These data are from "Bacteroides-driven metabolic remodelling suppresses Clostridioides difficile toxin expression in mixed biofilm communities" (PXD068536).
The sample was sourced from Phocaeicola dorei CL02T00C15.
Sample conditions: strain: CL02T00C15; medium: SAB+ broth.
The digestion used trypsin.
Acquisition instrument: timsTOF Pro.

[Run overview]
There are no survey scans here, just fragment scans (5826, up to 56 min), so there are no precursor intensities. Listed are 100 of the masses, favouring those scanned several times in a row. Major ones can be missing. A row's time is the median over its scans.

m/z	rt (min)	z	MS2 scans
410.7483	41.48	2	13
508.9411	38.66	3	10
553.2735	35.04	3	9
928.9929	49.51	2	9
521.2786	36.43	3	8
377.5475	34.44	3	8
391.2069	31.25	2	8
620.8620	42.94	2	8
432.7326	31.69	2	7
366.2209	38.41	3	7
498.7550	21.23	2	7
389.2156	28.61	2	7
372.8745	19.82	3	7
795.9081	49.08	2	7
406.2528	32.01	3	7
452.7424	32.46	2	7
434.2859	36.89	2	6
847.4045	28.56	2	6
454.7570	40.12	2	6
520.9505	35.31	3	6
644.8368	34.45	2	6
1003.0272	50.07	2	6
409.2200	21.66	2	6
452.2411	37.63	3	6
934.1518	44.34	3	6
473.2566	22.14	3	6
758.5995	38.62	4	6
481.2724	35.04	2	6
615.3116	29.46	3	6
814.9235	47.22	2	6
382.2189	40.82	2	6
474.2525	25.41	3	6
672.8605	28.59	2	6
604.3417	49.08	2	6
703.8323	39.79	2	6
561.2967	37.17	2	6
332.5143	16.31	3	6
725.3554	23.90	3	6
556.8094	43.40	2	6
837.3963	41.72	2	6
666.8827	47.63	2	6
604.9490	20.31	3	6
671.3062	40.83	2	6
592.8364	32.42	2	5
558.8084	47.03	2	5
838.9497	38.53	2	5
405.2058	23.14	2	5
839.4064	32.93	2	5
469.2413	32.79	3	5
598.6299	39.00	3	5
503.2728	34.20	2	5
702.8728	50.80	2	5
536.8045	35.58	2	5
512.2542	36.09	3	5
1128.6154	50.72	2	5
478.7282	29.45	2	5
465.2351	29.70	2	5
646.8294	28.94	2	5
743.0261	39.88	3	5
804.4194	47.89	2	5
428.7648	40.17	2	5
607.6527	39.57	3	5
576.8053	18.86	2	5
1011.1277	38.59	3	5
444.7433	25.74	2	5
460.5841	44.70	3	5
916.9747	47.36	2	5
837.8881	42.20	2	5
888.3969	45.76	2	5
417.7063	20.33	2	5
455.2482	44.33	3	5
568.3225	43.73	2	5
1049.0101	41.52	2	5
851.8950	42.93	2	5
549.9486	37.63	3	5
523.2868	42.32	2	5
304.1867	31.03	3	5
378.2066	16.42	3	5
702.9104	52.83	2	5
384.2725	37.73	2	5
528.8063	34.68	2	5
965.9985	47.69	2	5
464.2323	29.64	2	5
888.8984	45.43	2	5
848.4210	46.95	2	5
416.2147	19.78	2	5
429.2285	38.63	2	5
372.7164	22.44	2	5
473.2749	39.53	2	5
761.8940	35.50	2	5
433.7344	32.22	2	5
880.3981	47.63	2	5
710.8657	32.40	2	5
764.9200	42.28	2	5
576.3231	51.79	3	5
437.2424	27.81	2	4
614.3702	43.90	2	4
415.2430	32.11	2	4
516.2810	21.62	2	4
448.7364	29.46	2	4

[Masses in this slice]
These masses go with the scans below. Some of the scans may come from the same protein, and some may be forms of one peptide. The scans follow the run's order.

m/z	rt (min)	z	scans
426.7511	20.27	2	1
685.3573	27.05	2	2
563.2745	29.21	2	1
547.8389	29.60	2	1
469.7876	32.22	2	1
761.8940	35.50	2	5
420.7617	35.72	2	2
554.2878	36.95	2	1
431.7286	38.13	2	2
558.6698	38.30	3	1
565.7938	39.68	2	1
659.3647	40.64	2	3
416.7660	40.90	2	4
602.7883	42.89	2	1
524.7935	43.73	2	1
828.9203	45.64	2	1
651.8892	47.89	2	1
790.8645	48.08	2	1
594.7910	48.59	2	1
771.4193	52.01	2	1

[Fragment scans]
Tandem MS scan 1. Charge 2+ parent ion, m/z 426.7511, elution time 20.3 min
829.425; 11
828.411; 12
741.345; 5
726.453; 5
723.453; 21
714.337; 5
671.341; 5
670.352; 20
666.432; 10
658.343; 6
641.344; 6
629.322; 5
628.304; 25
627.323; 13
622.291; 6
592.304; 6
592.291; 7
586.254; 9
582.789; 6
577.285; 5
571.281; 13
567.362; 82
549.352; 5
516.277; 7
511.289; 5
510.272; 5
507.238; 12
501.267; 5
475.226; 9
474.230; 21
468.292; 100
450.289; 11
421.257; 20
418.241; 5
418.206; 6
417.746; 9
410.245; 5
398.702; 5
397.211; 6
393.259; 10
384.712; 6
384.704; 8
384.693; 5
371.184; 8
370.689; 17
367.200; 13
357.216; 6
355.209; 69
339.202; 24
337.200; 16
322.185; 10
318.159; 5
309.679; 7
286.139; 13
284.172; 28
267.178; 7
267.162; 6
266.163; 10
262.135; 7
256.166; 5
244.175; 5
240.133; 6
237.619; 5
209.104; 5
Best hit: EGVVIAHK
Certainty: very strong
Fragment ions: 284.172 [y2 +HK] | 355.209 [y3 +A] | 468.292 [y4 +I] | 567.362 [y5 +V] | 666.432 [y6 +V] | 723.453 [y7 +G] | 286.139 [b3 +EGV] | 266.163 [y2-H2O] | 337.200 [y3-H2O] | 367.200 [b4-H2O] | 417.746 [p-H2O 2+] | 418.241 [p-NH3 2+] | 209.104 [int. AH] | 256.166 [int. GVV] | 421.257 [int. VIAH]

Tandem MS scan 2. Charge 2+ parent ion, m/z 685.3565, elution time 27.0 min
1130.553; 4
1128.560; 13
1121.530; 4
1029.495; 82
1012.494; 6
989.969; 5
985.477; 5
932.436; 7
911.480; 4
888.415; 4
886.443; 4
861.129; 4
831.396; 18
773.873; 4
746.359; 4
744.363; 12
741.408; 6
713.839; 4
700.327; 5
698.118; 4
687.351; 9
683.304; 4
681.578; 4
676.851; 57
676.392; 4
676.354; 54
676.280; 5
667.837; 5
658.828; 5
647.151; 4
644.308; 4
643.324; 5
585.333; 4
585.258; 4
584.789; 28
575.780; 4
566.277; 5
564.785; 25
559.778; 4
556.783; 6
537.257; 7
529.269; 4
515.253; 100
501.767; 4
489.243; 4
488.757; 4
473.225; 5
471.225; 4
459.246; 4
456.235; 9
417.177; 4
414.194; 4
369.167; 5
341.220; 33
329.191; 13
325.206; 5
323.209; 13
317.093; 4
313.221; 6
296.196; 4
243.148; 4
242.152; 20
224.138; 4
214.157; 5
Best hit: QIVPTSTQGEGPR
Certainty: very strong
Fragment ions: 329.191 [y3 +GPR] | 515.253 [y5 +GE] | 643.324 [y6 +Q] | 744.363 [y7 +T] | 831.396 [y8 +S] | 932.436 [y9 +T] | 1029.495 [y10 +P] | 1128.560 [y11 +V] | 564.785 [y11 2+] | 242.152 [b2 +QI] | 341.220 [b3 +V] | 224.138 [b2-H2O] | 323.209 [b3-H2O] | 214.157 [a2] | 313.221 [a3] | 676.354 [p-H2O 2+] | 676.851 [p-NH3 2+]

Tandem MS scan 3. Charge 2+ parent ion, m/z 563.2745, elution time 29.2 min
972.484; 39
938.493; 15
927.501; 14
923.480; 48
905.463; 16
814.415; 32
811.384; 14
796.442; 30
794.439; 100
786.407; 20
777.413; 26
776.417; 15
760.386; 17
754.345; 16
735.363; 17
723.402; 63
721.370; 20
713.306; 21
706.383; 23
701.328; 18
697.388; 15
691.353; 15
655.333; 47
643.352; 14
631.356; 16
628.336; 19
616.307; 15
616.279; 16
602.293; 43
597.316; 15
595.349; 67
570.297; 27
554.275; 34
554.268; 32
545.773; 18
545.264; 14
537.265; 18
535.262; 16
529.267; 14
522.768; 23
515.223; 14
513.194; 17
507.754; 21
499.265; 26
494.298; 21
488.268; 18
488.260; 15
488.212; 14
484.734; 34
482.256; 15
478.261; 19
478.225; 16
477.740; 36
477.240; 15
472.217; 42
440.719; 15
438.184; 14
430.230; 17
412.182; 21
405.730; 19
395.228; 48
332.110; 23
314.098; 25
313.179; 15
Best hit: DSEAQTVFTK
Certainty: very strong
Fragment ions: 395.228 [y3 +FTK] | 494.298 [y4 +V] | 595.349 [y5 +T] | 723.402 [y6 +Q] | 794.439 [y7 +A] | 923.480 [y8 +E] | 332.110 [b3 +DSE] | 706.383 [y6-NH3] | 776.417 [y7-H2O] | 777.413 [y7-NH3] | 905.463 [y8-H2O] | 314.098 [b3-H2O] | 513.194 [b5-H2O] | 713.306 [b7-H2O] | 554.268 [p-H2O 2+]

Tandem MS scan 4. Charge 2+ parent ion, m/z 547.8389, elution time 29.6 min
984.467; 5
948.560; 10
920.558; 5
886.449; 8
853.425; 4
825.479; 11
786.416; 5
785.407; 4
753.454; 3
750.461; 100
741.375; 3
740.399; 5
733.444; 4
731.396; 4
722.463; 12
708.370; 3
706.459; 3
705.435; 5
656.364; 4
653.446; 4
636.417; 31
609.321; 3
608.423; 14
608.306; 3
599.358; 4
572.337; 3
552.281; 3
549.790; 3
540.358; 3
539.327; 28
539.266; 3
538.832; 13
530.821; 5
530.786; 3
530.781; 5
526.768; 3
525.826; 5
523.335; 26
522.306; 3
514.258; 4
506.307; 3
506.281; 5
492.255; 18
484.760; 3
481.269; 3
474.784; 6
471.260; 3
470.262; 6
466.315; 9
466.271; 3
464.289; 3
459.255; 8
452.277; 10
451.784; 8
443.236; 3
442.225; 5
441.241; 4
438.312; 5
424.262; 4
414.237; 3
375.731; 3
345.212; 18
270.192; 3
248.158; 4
Best hit: RIPVGLNPTK
Certainty: very strong
Fragment ions: 248.158 [y2 +TK] | 345.212 [y3 +P] | 459.255 [y4 +N] | 572.337 [y5 +L] | 825.479 [y8 +PVG] | 270.192 [b2 +RI] | 466.315 [b4 +PV] | 523.335 [b5 +G] | 636.417 [b6 +L] | 750.461 [b7 +N] | 375.731 [b7 2+] | 424.262 [b8 2+ +P] | 948.560 [b9 +T] | 474.784 [b9 2+] | 441.241 [y4-H2O] | 442.225 [y4-NH3] | 920.558 [y9-H2O] | 506.307 [b5-NH3] | 466.271 [b9-NH3 2+] | 608.423 [a6] | 722.463 [a7] | 538.832 [p-H2O 2+] | 539.327 [p-NH3 2+]

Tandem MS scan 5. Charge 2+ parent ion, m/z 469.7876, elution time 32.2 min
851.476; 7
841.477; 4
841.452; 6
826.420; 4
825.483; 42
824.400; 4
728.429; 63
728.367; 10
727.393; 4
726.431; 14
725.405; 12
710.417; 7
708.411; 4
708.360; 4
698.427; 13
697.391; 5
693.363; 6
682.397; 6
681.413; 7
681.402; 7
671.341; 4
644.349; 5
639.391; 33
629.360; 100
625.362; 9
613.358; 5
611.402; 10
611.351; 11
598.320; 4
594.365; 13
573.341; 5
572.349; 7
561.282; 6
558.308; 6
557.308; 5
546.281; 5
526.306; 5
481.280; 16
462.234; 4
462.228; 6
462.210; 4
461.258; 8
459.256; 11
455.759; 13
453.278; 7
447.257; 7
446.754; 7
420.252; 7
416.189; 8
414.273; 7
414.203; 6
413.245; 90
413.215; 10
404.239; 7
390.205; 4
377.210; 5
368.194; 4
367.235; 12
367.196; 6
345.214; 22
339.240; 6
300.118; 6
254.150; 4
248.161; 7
Against scan 4, the neutral mass is about 156.10 Da lighter. Recurring here: that scan's y2, y3, y4, y5 and y8. Moved by the same mass: scan 4's b5 to 367.235 (b4 here), b7 to 594.365 (b6 here).
Best hit: IPVGLNPTK
Certainty: very strong
Fragment ions: 248.161 [y2 +TK] | 345.214 [y3 +P] | 459.256 [y4 +N] | 572.349 [y5 +L] | 629.360 [y6 +G] | 728.429 [y7 +V] | 825.483 [y8 +P] | 413.245 [y8 2+] | 367.235 [b4] | 594.365 [b6 +LN] | 611.351 [y6-H2O] | 710.417 [y7-H2O] | 404.239 [y8-H2O 2+] | 339.240 [a4] | 254.150 [int. PVG] | 481.280 [int. PVGLN]

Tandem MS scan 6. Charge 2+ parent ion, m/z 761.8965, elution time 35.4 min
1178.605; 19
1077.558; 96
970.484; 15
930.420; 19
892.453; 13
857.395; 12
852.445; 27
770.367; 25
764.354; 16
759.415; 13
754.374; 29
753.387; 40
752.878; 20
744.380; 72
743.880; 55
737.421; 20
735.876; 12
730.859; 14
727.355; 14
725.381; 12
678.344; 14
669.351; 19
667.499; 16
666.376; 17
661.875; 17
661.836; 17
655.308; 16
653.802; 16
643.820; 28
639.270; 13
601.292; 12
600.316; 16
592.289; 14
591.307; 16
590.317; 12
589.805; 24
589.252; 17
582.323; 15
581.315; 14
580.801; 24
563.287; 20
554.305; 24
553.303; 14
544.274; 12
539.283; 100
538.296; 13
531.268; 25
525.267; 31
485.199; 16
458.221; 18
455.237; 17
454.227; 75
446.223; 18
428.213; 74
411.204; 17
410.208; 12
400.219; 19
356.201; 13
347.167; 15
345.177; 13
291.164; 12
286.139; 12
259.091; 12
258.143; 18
Best hit: SLGSTPQDAIVYGSK
Certainty: very strong
Fragment ions: 291.164 [y3 +GSK] | 454.227 [y4 +Y] | 553.303 [y5 +V] | 666.376 [y6 +I] | 737.421 [y7 +A] | 852.445 [y8 +D] | 1077.558 [y10 +PQ] | 539.283 [y10 2+] | 1178.605 [y11 +T] | 589.805 [y11 2+] | 661.836 [y13 2+ +GS] | 258.143 [b3 +SLG] | 345.177 [b4 +S] | 446.223 [b5 +T] | 857.395 [b9] | 970.484 [b10 +I] | 580.801 [y11-H2O 2+] | 428.213 [b5-H2O] | 525.267 [b6-H2O] | 752.878 [p-H2O 2+] | 753.387 [p-NH3 2+] | 286.139 [int. STP]

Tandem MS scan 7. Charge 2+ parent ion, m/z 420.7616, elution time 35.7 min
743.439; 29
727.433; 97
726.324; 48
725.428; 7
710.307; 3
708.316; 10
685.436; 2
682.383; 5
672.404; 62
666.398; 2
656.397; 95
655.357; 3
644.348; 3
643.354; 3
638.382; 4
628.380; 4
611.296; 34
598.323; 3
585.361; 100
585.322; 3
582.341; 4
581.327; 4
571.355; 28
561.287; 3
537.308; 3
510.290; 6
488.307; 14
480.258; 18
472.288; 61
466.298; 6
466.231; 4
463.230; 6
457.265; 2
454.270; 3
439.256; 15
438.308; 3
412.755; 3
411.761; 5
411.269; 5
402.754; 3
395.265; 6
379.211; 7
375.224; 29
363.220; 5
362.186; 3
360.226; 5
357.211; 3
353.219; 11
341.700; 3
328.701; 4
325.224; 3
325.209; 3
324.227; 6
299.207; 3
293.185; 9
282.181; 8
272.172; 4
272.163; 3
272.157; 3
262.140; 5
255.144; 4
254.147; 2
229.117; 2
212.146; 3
Best hit: IAAPLLDK
Certainty: very strong
Fragment ions: 262.140 [y2 +DK] | 375.224 [y3 +L] | 488.307 [y4 +L] | 585.361 [y5 +P] | 293.185 [y5 2+] | 656.397 [y6 +A] | 328.701 [y6 2+] | 727.433 [y7 +A] | 353.219 [b4] | 466.298 [b5 +L] | 357.211 [y3-H2O] | 638.382 [y6-H2O] | 325.224 [a4] | 438.308 [a5] | 411.761 [p-H2O 2+] | 282.181 [int. APL] | 324.227 [int. PLL] | 395.265 [int. APLL] | 439.256 [int. PLLD]
Likely co-fragmented peptide: IDMTGFR (2+, m/z 420.21): 229.117 [b2] | 379.211 [y3] | 480.258 [y4] | 611.296 [y5] | 726.324 [y6]

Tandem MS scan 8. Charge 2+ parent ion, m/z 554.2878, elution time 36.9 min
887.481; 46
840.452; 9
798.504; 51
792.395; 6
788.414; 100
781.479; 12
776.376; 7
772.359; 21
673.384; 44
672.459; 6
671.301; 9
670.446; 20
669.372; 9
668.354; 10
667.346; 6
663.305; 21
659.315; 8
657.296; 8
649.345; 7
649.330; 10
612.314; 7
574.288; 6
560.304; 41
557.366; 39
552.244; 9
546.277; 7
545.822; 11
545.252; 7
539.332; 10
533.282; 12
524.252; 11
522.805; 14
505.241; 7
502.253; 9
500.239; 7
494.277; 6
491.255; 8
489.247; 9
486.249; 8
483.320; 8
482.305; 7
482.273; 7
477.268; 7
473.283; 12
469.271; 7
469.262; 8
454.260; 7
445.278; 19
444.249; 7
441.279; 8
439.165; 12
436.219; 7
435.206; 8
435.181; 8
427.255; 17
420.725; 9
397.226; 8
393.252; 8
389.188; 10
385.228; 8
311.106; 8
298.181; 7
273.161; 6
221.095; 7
Best hit: GYVDIDGLQK
Certainty: very strong
Fragment ions: 445.278 [y4] | 560.304 [y5 +D] | 673.384 [y6 +I] | 788.414 [y7 +D] | 887.481 [y8 +V] | 444.249 [y8 2+] | 221.095 [b2 +GY] | 435.181 [b4 +VD] | 663.305 [b6 +ID]

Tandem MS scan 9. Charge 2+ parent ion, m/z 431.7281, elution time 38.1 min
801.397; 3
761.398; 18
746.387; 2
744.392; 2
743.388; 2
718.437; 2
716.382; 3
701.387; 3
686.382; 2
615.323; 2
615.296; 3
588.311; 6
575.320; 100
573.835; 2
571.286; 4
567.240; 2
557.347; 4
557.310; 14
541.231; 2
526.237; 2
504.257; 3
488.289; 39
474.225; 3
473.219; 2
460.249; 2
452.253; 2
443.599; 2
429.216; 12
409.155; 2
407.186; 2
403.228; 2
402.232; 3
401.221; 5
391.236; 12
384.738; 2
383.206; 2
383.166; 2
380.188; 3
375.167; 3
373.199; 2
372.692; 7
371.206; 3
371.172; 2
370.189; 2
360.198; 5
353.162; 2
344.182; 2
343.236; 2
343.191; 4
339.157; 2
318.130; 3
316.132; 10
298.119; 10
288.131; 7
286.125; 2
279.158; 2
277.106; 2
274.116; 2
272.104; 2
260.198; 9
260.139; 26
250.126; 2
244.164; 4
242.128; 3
Best hit: TWSPMLK
Certainty: very strong
Fragment ions: 260.198 [y2 +LK] | 391.236 [y3 +M] | 488.289 [y4 +P] | 575.320 [y5 +S] | 761.398 [y6 +W] | 288.131 [b2 +TW] | 375.167 [b3 +S] | 557.310 [y5-H2O] | 279.158 [y5-H2O 2+] | 743.388 [y6-H2O] | 372.692 [y6-NH3 2+] | 260.139 [a2] | 274.116 [int. WS] | 298.119 [int. SPM-H2O] | 316.132 [int. SPM] | 353.162 [int. WSP-H2O] | 371.172 [int. WSP] | 429.216 [int. SPML]

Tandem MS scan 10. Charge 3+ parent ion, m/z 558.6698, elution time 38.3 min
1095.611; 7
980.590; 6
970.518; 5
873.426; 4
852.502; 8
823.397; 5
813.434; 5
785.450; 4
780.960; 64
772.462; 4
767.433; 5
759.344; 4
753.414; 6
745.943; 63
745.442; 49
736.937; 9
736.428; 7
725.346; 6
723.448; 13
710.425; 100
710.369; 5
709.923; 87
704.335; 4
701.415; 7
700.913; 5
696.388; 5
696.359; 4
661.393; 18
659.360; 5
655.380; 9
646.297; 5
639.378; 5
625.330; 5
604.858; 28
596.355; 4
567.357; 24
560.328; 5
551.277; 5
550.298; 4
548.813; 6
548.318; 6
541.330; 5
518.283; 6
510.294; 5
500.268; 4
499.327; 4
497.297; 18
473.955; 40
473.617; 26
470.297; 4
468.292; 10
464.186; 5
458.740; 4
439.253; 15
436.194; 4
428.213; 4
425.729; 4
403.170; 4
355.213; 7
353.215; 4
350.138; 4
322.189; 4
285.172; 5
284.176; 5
Relative to scan 1, the neutral mass is about 821.50 Da heavier. Shared peaks include scan 1's y2, y3, y4, y5 and y7.
Best hit: IAAPLLDKEGVVIAHK
Certainty: very strong
Fragment ions: 284.176 [y2 +HK] | 355.213 [y3 +A] | 468.292 [y4 +I] | 567.357 [y5 +V] | 723.448 [y7 +GV] | 852.502 [y8 +E] | 980.590 [y9 +K] | 1095.611 [y10 +D] | 548.318 [y10 2+] | 604.858 [y11 2+ +L] | 661.393 [y12 2+ +L] | 709.923 [y13 2+ +P] | 473.617 [y13 3+] | 745.442 [y14 2+ +A] | 497.297 [y14 3+] | 780.960 [y15 2+ +A] | 353.215 [b4] | 700.913 [y13-H2O 2+] | 701.415 [y13-NH3 2+] | 736.428 [y14-H2O 2+] | 736.937 [y14-NH3 2+] | 322.189 [int. IAH] | 439.253 [int. PLLD] | 470.297 [int. LLDK] | 473.955 [y13 3+ iso1] | 710.425 [y13 2+ iso1] | 745.943 [y14 2+ iso1]

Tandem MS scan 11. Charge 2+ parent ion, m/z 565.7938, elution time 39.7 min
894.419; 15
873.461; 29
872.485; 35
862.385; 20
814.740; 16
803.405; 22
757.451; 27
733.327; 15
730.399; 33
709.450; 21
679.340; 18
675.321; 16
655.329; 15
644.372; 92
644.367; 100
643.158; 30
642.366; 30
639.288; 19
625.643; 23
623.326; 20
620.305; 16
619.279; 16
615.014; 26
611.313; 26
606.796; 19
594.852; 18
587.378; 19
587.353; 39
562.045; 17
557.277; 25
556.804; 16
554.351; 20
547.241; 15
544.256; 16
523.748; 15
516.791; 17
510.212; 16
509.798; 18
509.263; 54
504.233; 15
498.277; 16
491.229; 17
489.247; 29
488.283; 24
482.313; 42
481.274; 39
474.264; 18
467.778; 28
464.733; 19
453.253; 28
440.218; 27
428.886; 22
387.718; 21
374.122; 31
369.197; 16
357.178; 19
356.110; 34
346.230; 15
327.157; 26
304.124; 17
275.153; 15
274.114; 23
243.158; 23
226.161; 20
Best hit: EEDLGLEGLR
Certainty: strong
Fragment ions: 474.264 [y4] | 587.353 [y5 +L] | 644.372 [y6 +G] | 757.451 [y7 +L] | 872.485 [y8 +D] | 374.122 [b3 +EED] | 356.110 [b3-H2O] | 639.288 [b6-H2O] | 557.277 [p-NH3 2+] | 357.178 [int. GLEG]

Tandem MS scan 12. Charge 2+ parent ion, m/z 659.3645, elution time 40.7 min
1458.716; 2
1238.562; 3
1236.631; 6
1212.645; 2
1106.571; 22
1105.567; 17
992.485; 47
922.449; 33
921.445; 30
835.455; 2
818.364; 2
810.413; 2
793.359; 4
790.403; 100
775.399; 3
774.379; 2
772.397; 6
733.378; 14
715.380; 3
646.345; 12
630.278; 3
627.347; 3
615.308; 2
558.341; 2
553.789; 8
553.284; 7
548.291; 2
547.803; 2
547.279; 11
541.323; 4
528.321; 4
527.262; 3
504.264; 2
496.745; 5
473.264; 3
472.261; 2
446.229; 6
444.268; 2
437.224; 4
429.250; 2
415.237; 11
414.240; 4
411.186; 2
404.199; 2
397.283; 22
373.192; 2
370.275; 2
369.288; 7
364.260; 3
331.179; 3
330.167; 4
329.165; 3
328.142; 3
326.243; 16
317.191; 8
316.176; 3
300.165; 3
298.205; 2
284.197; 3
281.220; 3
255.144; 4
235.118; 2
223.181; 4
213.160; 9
Best hit: VIIAMGSVTEAAR
Certainty: very strong
Fragment ions: 317.191 [y3 +AAR] | 446.229 [y4 +E] | 547.279 [y5 +T] | 646.345 [y6 +V] | 733.378 [y7 +S] | 790.403 [y8 +G] | 921.445 [y9 +M] | 992.485 [y10 +A] | 496.745 [y10 2+] | 1105.567 [y11 +I] | 553.284 [y11 2+] | 213.160 [b2 +VI] | 326.243 [b3 +I] | 397.283 [b4 +A] | 528.321 [b5 +M] | 300.165 [y3-NH3] | 715.380 [y7-H2O] | 772.397 [y8-H2O] | 369.288 [a4] | 330.167 [int. VTE] | 373.192 [int. IAMG] | 429.250 [int. IIAM] | 553.789 [y11 2+ iso1] | 922.449 [y9 iso1] | 1106.571 [y11 iso1]

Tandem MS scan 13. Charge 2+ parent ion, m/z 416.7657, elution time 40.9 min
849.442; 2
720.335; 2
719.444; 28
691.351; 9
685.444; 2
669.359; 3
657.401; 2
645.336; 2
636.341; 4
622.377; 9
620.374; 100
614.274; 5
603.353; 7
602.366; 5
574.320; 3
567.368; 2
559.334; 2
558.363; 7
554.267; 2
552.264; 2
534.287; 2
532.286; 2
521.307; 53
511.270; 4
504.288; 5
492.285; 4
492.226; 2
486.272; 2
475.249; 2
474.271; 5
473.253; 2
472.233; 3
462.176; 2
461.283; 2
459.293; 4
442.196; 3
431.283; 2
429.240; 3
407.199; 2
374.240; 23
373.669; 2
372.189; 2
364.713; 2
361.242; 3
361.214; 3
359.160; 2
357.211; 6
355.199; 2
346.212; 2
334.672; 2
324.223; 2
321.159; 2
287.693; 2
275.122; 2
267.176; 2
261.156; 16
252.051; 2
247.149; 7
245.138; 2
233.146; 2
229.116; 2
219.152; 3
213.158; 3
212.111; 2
Best hit: LVVFLNK
Certainty: very strong
Fragment ions: 261.156 [y2 +NK] | 374.240 [y3 +L] | 521.307 [y4 +F] | 620.374 [y5 +V] | 719.444 [y6 +V] | 213.158 [b2 +LV] | 459.293 [b4 +VF] | 357.211 [y3-NH3] | 504.288 [y4-NH3] | 603.353 [y5-NH3] | 346.212 [int. VVF] | 474.271 [int. VFLN]

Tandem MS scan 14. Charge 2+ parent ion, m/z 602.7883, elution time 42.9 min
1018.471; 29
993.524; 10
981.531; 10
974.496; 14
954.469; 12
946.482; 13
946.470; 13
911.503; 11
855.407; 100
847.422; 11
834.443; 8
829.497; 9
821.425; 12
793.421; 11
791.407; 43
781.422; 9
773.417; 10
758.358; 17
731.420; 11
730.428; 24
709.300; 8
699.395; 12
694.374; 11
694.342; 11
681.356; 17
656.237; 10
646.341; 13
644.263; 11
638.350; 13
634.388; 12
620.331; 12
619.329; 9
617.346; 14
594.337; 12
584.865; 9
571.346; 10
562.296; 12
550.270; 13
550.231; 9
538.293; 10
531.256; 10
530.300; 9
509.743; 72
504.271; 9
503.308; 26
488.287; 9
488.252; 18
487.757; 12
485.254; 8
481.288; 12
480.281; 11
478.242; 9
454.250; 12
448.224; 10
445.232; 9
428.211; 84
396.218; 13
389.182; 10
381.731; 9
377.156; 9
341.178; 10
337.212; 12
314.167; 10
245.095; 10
Best hit: SVYPMM[Oxidation]SVFK
Certainty: weak
Could also be: SVYPM[Oxidation]MSVFK, weak
Fragment ions, assuming the first: 480.281 [y4] | 314.167 [y5 2+ +M[Oxidation]] | 758.358 [y6 +M] | 855.407 [y7 +P] | 428.211 [y7 2+] | 1018.471 [y8 +Y] | 509.743 [y8 2+] | 791.407 [y7-CH4SO] | 954.469 [y8-CH4SO] | 550.270 [y9-H2O 2+] | 709.300 [int. PMM[Oxidation]SVF]

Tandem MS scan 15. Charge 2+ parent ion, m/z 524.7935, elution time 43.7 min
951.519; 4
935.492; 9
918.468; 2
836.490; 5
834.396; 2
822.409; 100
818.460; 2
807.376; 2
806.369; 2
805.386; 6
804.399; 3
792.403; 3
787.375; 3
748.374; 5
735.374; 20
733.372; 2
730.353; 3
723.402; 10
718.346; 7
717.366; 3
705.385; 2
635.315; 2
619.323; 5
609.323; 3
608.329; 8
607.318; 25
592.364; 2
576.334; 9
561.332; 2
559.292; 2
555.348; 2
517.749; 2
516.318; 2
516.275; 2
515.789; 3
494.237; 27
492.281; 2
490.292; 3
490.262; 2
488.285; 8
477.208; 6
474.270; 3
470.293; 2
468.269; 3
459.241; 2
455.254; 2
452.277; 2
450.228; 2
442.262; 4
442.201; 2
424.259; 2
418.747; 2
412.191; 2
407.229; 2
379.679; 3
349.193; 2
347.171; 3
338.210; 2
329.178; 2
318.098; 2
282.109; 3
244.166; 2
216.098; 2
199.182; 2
Best hit: LISQLFGDR
Certainty: very strong
Fragment ions: 347.171 [y3 +GDR] | 494.237 [y4 +F] | 607.318 [y5 +L] | 735.374 [y6 +Q] | 822.409 [y7 +S] | 935.492 [y8 +I] | 442.262 [b4] | 555.348 [b5 +L] | 477.208 [y4-NH3] | 717.366 [y6-H2O] | 718.346 [y6-NH3] | 804.399 [y7-H2O] | 805.386 [y7-NH3] | 918.468 [y8-NH3] | 459.241 [y8-H2O 2+] | 424.259 [b4-H2O] | 199.182 [a2] | 515.789 [p-H2O 2+] | 516.275 [p-NH3 2+] | 216.098 [int. SQ] | 329.178 [int. ISQ]

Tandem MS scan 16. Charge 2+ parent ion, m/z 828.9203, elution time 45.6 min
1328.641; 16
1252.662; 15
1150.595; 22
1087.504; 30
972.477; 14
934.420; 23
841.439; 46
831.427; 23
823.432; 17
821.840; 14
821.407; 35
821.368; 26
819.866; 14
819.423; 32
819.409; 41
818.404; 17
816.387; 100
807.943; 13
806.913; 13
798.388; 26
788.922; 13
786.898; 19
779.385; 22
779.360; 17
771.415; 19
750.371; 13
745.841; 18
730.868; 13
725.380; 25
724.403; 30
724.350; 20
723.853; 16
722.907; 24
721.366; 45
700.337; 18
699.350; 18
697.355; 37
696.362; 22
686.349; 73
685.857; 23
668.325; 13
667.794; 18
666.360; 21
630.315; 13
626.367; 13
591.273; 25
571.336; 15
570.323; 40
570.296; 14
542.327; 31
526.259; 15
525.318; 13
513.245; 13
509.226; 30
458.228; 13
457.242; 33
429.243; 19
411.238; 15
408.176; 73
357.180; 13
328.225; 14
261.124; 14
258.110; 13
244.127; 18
Best hit: GSALGALN[Deamidated]GVPQWEEK
Certainty: strong
Fragment ions: 591.273 [y4] | 816.387 [y6 +PQ] | 972.477 [y8 +GV] | 1087.504 [y9 +N[Deamidated]] | 1328.641 [y12 +GAL] | 721.366 [y13 2+ +L] | 457.242 [b6] | 570.323 [b7 +L] | 841.439 [b10 +N[Deamidated]GV] | 668.325 [b8-NH3] | 823.432 [b10-H2O] | 429.243 [a6] | 542.327 [a7]

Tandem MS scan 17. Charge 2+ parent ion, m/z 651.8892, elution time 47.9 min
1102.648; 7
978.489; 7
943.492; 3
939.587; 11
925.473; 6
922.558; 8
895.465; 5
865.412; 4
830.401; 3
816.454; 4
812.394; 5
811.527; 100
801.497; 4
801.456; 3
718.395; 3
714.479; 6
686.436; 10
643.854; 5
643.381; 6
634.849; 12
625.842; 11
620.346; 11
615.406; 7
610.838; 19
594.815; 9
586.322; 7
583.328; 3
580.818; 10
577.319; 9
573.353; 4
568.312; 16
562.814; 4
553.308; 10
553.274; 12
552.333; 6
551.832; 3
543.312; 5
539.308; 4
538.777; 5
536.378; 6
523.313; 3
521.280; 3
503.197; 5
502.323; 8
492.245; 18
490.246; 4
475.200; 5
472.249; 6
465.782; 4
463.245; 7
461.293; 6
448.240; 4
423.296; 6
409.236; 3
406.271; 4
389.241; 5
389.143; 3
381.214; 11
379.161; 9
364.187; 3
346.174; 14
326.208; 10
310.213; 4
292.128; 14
Best hit: LSYQPVILLEK
Certainty: very strong
Fragment ions: 389.241 [y3 +LEK] | 502.323 [y4 +L] | 615.406 [y5 +I] | 714.479 [y6 +V] | 811.527 [y7 +P] | 406.271 [y7 2+] | 939.587 [y8 +Q] | 1102.648 [y9 +Y] | 551.832 [y9 2+] | 364.187 [b3 +LSY] | 492.245 [b4 +Q] | 801.456 [b7 +PVI] | 922.558 [y8-NH3] | 461.293 [y8-H2O 2+] | 543.312 [y9-NH3 2+] | 346.174 [b3-H2O] | 643.381 [p-NH3 2+] | 292.128 [int. YQ] | 310.213 [int. PVI] | 379.161 [int. SYQ] | 423.296 [int. PVIL] | 536.378 [int. PVILL]

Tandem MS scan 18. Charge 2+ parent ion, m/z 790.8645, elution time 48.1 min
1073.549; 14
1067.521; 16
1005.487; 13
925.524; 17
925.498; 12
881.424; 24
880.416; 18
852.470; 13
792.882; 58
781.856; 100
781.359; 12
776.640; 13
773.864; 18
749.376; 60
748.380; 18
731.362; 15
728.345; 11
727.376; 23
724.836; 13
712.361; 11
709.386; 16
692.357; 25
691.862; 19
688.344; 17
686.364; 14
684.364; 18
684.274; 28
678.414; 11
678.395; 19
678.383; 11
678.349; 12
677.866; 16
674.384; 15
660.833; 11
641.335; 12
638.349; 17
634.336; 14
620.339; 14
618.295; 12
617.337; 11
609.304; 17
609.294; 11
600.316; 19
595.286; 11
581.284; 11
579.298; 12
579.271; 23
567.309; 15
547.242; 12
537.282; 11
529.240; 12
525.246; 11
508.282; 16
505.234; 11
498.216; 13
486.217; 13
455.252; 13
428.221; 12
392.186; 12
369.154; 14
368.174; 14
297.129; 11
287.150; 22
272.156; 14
Best hit: QWAEWMGITTSDR
Certainty: strong
Fragment ions: 579.271 [y5] | 692.357 [y6 +I] | 749.376 [y7 +G] | 880.416 [y8 +M] | 731.362 [y7-H2O] | 525.246 [y9-NH3 2+] | 368.174 [b3-H2O] | 369.154 [b3-NH3] | 684.274 [b5-NH3] | 287.150 [a2] | 781.856 [p-H2O 2+]

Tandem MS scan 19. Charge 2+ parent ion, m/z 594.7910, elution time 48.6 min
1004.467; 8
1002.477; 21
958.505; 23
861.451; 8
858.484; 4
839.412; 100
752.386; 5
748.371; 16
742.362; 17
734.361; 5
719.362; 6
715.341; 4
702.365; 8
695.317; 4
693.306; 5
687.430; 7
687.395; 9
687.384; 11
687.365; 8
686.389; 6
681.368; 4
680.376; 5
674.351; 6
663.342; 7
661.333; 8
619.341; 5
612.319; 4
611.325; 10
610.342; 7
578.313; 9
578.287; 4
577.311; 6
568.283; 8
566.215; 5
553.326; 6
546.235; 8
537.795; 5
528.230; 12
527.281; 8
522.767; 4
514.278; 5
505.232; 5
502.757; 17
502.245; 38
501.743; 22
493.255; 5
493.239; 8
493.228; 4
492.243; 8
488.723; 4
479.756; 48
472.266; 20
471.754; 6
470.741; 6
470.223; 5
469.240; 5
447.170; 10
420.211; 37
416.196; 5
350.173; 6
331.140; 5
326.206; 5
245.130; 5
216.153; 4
Best hit: SVYPMMSVFK
Certainty: strong
Fragment ions: 611.325 [y5] | 742.362 [y6 +M] | 839.412 [y7 +P] | 420.211 [y7 2+] | 1002.477 [y8 +Y] | 501.743 [y8 2+] | 350.173 [b3 +SVY] | 493.228 [y8-NH3 2+] | 447.170 [int. PMMS] | 693.306 [int. PMMSVF]

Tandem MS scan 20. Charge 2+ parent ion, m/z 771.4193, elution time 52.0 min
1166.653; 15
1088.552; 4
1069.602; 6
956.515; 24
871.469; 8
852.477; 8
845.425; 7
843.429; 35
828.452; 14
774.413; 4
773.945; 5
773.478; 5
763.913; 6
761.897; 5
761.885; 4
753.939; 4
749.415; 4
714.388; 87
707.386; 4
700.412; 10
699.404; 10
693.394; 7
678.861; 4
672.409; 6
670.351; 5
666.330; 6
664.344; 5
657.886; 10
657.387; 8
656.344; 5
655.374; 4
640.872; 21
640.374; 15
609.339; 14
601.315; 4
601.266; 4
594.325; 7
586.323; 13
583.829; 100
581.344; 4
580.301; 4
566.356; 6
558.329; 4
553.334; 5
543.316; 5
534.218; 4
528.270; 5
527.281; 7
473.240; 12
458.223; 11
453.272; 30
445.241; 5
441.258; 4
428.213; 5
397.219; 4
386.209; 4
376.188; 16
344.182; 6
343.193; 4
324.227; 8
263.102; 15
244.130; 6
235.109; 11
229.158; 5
Best hit: unassigned

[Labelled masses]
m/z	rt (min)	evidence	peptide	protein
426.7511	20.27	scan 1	EGVVIAHK	cfxA
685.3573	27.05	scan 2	QIVPTSTQGEGPR	YncE family protein (A0AB35C4J6)
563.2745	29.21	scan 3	DSEAQTVFTK	Membrane protein (A0A076J024)
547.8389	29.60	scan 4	RIPVGLNPTK	YncE family protein (A0AB35C4J6)
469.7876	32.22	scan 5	IPVGLNPTK	YncE family protein (A0AB35C4J6)
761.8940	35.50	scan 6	SLGSTPQDAIVYGSK	YncE family protein (A0AB35C4J6)
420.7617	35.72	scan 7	IAAPLLDK	cfxA
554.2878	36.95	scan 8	GYVDIDGLQK	Lipoprotein (A0A412ZJN0)
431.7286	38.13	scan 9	TWSPMLK	cfxA
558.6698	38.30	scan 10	IAAPLLDKEGVVIAHK	cfxA
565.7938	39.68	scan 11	EEDLGLEGLR	DUF2156 domain-containing protein (A0AA95HT31)
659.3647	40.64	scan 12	VIIAMGSVTEAAR	nifJ
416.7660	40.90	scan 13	LVVFLNK	tuf
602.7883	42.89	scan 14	SVYPMM[Oxidation]SVFK (site uncertain)	cfxA
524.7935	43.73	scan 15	LISQLFGDR	nifJ
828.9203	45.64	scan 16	GSALGALN[Deamidated]GVPQWEEK	tuf
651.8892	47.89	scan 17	LSYQPVILLEK	DUF2156 domain-containing protein (A0AA95HT31)
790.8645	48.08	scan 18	QWAEWMGITTSDR	Lipoprotein (A0A412ZJN0)
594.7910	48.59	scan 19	SVYPMMSVFK	cfxA
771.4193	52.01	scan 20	unlabelled	-

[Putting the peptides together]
- Scans 1, 7, 9, 10, 14 and 19: 5 peptides of Beta-lactamase (cfxA, A0A4R4GF13). These scans cover residues 77-86, 119-125 and 239-254 of its 321 residues.
- Scans 2, 4, 5 and 6: 4 peptides of YncE family protein (KSU80_04200, A0AB35C4J6). These scans cover residues 96-110, 134-146 and 227-236 of its 380 residues.
- Scans 8 and 18: 2 peptides of Lipoprotein (DWW04_03155, A0A412ZJN0). These scans cover residues 159-171 and 260-269 of its 770 residues.
- Scans 11 and 17: 2 peptides of DUF2156 domain-containing protein (QNN11_22540, A0AA95HT31). These scans cover residues 267-276 and 280-290 of its 300 residues.
- Scans 12 and 15: 2 peptides of Pyruvate:ferredoxin (Flavodoxin) oxidoreductase (nifJ, A0A4R4GGS2). These scans cover residues 274-286 and 827-835 of its 1181 residues.
- Scans 13 and 16: 2 peptides of Elongation factor Tu (tuf, A0A076J1Z5). These scans cover residues 131-137 and 173-188 of its 394 residues.